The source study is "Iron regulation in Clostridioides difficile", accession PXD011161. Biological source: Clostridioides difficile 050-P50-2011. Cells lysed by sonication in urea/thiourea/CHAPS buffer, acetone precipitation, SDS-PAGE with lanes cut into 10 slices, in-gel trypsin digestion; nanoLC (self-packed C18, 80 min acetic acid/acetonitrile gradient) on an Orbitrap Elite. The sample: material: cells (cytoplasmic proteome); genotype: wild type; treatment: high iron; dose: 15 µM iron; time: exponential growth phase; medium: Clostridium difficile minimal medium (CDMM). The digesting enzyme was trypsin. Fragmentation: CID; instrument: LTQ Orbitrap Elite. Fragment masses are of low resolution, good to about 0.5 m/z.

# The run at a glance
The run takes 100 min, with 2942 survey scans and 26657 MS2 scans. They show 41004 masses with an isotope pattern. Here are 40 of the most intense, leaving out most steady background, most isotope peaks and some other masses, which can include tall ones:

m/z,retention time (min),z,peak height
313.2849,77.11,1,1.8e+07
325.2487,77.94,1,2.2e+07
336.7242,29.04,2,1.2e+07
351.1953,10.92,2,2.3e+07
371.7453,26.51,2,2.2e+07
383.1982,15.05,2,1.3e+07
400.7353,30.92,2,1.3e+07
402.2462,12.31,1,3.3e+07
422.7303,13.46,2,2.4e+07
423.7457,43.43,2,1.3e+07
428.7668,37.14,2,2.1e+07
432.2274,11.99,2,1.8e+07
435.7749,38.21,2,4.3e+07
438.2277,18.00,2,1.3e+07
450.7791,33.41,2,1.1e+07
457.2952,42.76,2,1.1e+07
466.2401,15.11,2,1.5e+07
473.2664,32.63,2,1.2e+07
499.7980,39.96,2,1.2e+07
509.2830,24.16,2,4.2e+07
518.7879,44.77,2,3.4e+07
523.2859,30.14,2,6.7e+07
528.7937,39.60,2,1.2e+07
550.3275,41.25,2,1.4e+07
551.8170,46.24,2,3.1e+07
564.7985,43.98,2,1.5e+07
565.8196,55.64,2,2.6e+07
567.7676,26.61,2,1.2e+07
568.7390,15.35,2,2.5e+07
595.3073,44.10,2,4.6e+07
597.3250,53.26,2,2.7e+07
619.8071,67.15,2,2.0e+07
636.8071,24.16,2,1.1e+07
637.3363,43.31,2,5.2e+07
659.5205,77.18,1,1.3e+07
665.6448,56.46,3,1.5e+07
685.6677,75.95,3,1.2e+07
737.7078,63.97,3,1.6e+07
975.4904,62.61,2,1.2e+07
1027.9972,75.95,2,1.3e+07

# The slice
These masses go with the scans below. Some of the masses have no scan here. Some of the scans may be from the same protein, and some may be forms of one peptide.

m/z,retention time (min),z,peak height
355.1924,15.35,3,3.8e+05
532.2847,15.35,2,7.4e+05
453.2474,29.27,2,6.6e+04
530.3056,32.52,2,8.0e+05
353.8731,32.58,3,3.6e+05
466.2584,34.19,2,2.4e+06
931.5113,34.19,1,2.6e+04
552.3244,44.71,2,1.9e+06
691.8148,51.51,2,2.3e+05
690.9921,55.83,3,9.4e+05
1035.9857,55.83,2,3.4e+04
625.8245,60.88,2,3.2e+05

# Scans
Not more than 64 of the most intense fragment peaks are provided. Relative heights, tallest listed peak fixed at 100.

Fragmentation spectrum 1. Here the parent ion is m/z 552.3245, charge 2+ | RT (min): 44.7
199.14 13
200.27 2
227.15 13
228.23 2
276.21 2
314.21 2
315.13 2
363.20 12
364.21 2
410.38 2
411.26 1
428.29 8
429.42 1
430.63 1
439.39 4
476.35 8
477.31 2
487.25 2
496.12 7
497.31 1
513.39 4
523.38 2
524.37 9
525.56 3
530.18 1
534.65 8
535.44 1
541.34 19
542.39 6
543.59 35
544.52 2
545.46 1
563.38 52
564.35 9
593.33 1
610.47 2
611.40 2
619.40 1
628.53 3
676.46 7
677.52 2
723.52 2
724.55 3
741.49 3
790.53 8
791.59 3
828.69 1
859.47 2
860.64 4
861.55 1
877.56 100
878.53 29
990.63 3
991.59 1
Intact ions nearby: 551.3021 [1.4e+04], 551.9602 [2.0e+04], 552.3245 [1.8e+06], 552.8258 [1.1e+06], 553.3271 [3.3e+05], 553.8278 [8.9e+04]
Peak annotations: y2 276.21 | y3 363.20 | y4 476.35 | y5 563.38 | y6 676.46 | y7 790.53 | y8 877.56 | y8++ 439.39 | y9 990.63 | b2 227.15 | b3 314.21 | b4 428.29 | b5 541.34 | b6 628.53 | b7 741.49 | y8-NH3 860.64 | b5-H2O 523.38 | b5-NH3 524.37 | b6-H2O 610.47 | b7-H2O 723.52 | b7-NH3 724.55 | a2 199.14 | a5 513.39 | parent-H2O++ 543.59 | y3 13C 364.21 | b4 13C 429.42 | y4 13C 477.31 | b5-NH3 13C 525.56 | b5 13C 542.39 | y5 13C 564.35 | y6 13C 677.52 | y7 13C 791.59 | y8-NH3 13C 861.55 | y8 13C 878.53 | y9 13C 991.59
Proposed peptide: IISNISLSTR (99%)
Source protein: DUF4132 domain-containing protein (CD630_03400, Q18D80)

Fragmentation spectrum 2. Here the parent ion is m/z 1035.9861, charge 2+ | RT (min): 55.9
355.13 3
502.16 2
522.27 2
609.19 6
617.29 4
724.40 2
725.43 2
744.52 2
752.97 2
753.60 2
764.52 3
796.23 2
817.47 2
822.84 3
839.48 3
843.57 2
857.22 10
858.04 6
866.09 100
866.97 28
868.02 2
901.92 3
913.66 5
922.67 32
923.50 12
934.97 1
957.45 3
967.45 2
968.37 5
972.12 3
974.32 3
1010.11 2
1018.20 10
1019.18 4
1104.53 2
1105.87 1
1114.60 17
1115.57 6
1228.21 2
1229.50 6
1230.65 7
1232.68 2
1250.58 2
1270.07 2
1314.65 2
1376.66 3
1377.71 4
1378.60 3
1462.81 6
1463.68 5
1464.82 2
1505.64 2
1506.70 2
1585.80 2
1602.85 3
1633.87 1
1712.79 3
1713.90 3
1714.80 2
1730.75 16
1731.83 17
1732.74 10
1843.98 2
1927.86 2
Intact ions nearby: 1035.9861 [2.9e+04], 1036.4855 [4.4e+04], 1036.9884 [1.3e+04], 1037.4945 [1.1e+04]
Peak annotations: y5 522.27 | y6 609.19 | y7 724.40 | y8 839.48 | y9 967.45 | y10 1114.60 | y11 1229.50 | y12 1376.66 | y13++ 752.97 | y15 1730.75 | y15++ 866.09 | y16 1843.98 | y16++ 922.67 | b8 957.45 | b9 1104.53 | b10 1232.68 | b12 1462.81 | y15-H2O 1712.79 | y15-H2O++ or y15-NH3++ 857.22 | y10 13C 1115.57 | b12 13C 1463.68 | y15-H2O 13C 1713.90 | y15 13C 1731.83
Proposed peptide: VQIPEQFDFKDDSNSSSK (99%)
Source protein: DUF4132 domain-containing protein (CD630_03400, Q18D80)

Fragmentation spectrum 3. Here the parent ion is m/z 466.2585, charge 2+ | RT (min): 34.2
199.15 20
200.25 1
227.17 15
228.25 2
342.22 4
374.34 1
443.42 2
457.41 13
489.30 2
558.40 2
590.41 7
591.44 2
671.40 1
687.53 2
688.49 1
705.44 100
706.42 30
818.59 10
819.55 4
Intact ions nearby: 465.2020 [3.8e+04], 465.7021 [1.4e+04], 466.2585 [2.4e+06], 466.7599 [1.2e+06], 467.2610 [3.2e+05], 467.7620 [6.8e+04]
Peak annotations: y3 374.34 | y4 489.30 | y5 590.41 | y6 705.44 | y7 818.59 | b2 227.17 | b3 342.22 | b4 443.42 | b5 558.40 | b6 671.40 | y6-H2O 687.53 | a2 199.15 | parent-H2O++ 457.41 | y5 13C 591.44 | y6 13C 706.42 | y7 13C 819.55
Proposed peptide: ILDTDINK (99%)
Source protein: DUF4132 domain-containing protein (CD630_03400, Q18D80)

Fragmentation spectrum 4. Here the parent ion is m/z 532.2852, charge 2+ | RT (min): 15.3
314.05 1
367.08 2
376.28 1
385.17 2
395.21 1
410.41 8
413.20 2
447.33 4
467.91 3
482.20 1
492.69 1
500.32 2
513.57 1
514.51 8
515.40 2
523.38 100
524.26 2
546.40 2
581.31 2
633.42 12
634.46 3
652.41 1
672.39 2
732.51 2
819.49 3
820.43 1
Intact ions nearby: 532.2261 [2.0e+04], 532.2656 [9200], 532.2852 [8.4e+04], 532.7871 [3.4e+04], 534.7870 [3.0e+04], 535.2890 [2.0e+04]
Peak annotations: y3 376.28 | y4 447.33 | y5 546.40 | y6 633.42 | y8 819.49 | y8++ 410.41 | y9++ 467.91 | b4-H2O 413.20 | b5-H2O 500.32 | parent-H2O++ 523.38 | y6 13C 634.46 | y8 13C 820.43
Proposed peptide: EDSVSVATKK (99%)
Source protein: DUF4132 domain-containing protein (CD630_03400, Q18D80)

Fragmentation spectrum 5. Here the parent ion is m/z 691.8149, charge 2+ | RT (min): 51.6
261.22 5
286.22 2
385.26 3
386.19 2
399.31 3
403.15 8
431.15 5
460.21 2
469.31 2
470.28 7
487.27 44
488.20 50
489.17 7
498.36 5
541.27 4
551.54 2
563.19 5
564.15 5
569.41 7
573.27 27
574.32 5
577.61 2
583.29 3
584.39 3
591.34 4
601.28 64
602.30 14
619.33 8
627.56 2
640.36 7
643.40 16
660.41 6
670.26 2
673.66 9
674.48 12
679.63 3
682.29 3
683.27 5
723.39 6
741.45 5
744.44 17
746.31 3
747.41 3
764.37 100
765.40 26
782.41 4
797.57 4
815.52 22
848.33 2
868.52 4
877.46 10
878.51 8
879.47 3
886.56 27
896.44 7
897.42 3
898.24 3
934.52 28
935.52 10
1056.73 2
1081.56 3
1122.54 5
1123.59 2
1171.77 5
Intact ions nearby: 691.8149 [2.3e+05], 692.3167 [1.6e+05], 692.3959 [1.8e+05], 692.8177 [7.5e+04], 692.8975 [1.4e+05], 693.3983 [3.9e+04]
Peak annotations: y2 261.22 | y4 487.27 | y5 601.28 | y6 764.37 | y7 877.46 | y8 934.52 | y9 1081.56 | y9++ 541.27 | b6 619.33 | b7 782.41 | b8 896.44 | b10 1122.54 | y4-H2O 469.31 | y4-NH3 470.28 | y5-H2O 583.29 | y6-H2O 746.31 | b4-H2O 431.15 | b5-H2O 488.20 | a6 591.34 | y6 13C 765.40 | b8 13C 897.42 | y8 13C 935.52 | b10 13C 1123.59
Proposed peptide: EN[Deamidated]GFGIYNPENK (98%)
Source protein: DUF4132 domain-containing protein (CD630_03400, Q18D80)

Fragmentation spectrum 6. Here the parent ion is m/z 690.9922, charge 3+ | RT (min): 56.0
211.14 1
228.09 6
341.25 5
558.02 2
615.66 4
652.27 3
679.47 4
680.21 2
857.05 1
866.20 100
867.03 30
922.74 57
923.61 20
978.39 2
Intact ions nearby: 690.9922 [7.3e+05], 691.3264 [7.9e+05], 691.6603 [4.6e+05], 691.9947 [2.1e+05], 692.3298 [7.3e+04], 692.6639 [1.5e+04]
Peak annotations: y10++ 558.02 | y15++ 866.20 | y16++ 922.74 | b2 228.09 | b3 341.25
Proposed peptide: VQIPEQFDFKDDSNSSSK (60%)
Source protein: DUF4132 domain-containing protein (CD630_03400, Q18D80), if the peptide is right

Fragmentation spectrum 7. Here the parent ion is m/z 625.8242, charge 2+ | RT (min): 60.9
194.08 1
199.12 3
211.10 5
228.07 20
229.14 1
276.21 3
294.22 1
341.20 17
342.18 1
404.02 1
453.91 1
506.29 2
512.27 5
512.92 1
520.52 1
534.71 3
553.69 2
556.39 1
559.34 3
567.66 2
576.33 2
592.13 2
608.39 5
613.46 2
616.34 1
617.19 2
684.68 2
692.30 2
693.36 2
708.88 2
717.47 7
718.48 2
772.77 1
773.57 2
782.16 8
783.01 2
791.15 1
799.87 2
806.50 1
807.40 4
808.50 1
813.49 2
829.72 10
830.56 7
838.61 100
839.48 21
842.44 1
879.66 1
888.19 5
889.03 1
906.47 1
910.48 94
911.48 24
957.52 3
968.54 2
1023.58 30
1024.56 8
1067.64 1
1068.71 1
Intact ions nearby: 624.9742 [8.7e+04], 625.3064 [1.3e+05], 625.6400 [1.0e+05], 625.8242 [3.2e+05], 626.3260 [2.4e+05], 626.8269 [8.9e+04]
Compared with scan 2, this peptide measures about 820.32 Da lighter. The peaks in common include that scan's b8. Shifted by that mass, divided by the ion's charge: that scan's y15 to 910.48 (y7 here), y16 to 1023.58 (y8 here), y16++ to 512.27 (y8++ here).
Peak annotations: y7 910.48 | y8 1023.58 | y8++ 512.27 | y9++ 576.33 | b2 228.07 | b3 341.20 | b8 957.52 | y2-H2O 276.21 | b2-NH3 211.10 | y7 13C 911.48 | y8 13C 1024.56
Proposed peptide: VQIPEQFDFK (99%)
Source protein: DUF4132 domain-containing protein (CD630_03400, Q18D80)

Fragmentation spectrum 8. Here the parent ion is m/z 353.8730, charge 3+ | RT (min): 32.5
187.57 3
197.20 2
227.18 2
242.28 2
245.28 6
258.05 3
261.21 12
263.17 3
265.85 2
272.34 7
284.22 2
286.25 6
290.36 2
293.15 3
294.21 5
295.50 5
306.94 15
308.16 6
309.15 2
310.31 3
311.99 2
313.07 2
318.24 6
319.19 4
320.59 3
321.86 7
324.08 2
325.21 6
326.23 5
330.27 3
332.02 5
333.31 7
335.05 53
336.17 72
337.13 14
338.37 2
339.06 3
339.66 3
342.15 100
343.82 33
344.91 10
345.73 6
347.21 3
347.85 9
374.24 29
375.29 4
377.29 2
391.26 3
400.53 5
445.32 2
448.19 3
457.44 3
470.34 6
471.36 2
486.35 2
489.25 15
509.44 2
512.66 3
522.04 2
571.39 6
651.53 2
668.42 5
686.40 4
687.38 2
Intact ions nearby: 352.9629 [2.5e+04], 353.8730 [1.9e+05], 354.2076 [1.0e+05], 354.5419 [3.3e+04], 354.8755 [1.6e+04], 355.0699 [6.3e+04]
Against scan 3, the neutral mass is about 128.09 Da heavier. Shared peaks include scan 3's y3 and y4. Shifted by that mass: that scan's b3 to 470.34 (b4 here), b4 to 571.39 (b5 here), b5 to 686.40 (b6 here).
Peak annotations: y2 261.21 | y3 374.24 | y4 489.25 | b2 242.28 | b4 470.34 | b5 571.39 | b5++ 286.25 | b6 686.40 | b6++ 343.82 | parent-H2O+++ 347.85 | y3 13C 375.29 | b4 13C 471.36 | b6 13C 687.38
Proposed peptide: KILDTDINK (99%)
Source protein: DUF4132 domain-containing protein (CD630_03400, Q18D80)

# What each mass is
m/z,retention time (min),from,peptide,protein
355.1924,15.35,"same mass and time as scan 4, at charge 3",EDSVSVATKK,DUF4132 domain-containing protein (Q18D80)
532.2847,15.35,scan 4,EDSVSVATKK,DUF4132 domain-containing protein (Q18D80)
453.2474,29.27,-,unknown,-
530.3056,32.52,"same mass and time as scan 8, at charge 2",KILDTDINK,DUF4132 domain-containing protein (Q18D80)
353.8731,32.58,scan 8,KILDTDINK,DUF4132 domain-containing protein (Q18D80)
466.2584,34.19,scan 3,ILDTDINK,DUF4132 domain-containing protein (Q18D80)
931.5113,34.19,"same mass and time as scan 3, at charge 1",ILDTDINK,DUF4132 domain-containing protein (Q18D80)
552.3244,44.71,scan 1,IISNISLSTR,DUF4132 domain-containing protein (Q18D80)
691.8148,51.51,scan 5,EN[Deamidated]GFGIYNPENK,DUF4132 domain-containing protein (Q18D80)
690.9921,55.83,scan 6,VQIPEQFDFKDDSNSSSK (uncertain),"DUF4132 domain-containing protein (Q18D80), if the peptide is right"
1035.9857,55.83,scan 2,VQIPEQFDFKDDSNSSSK,DUF4132 domain-containing protein (Q18D80)
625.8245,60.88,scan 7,VQIPEQFDFK,DUF4132 domain-containing protein (Q18D80)

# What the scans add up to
- Scans 1, 2, 3, 4, 5, 7 and 8: 7 peptides of DUF4132 domain-containing protein (CD630_03400, Q18D80). These scans cover residues 637-666, 670-689 and 693-701 of its 1685 residues. Scan 6 may belong here too.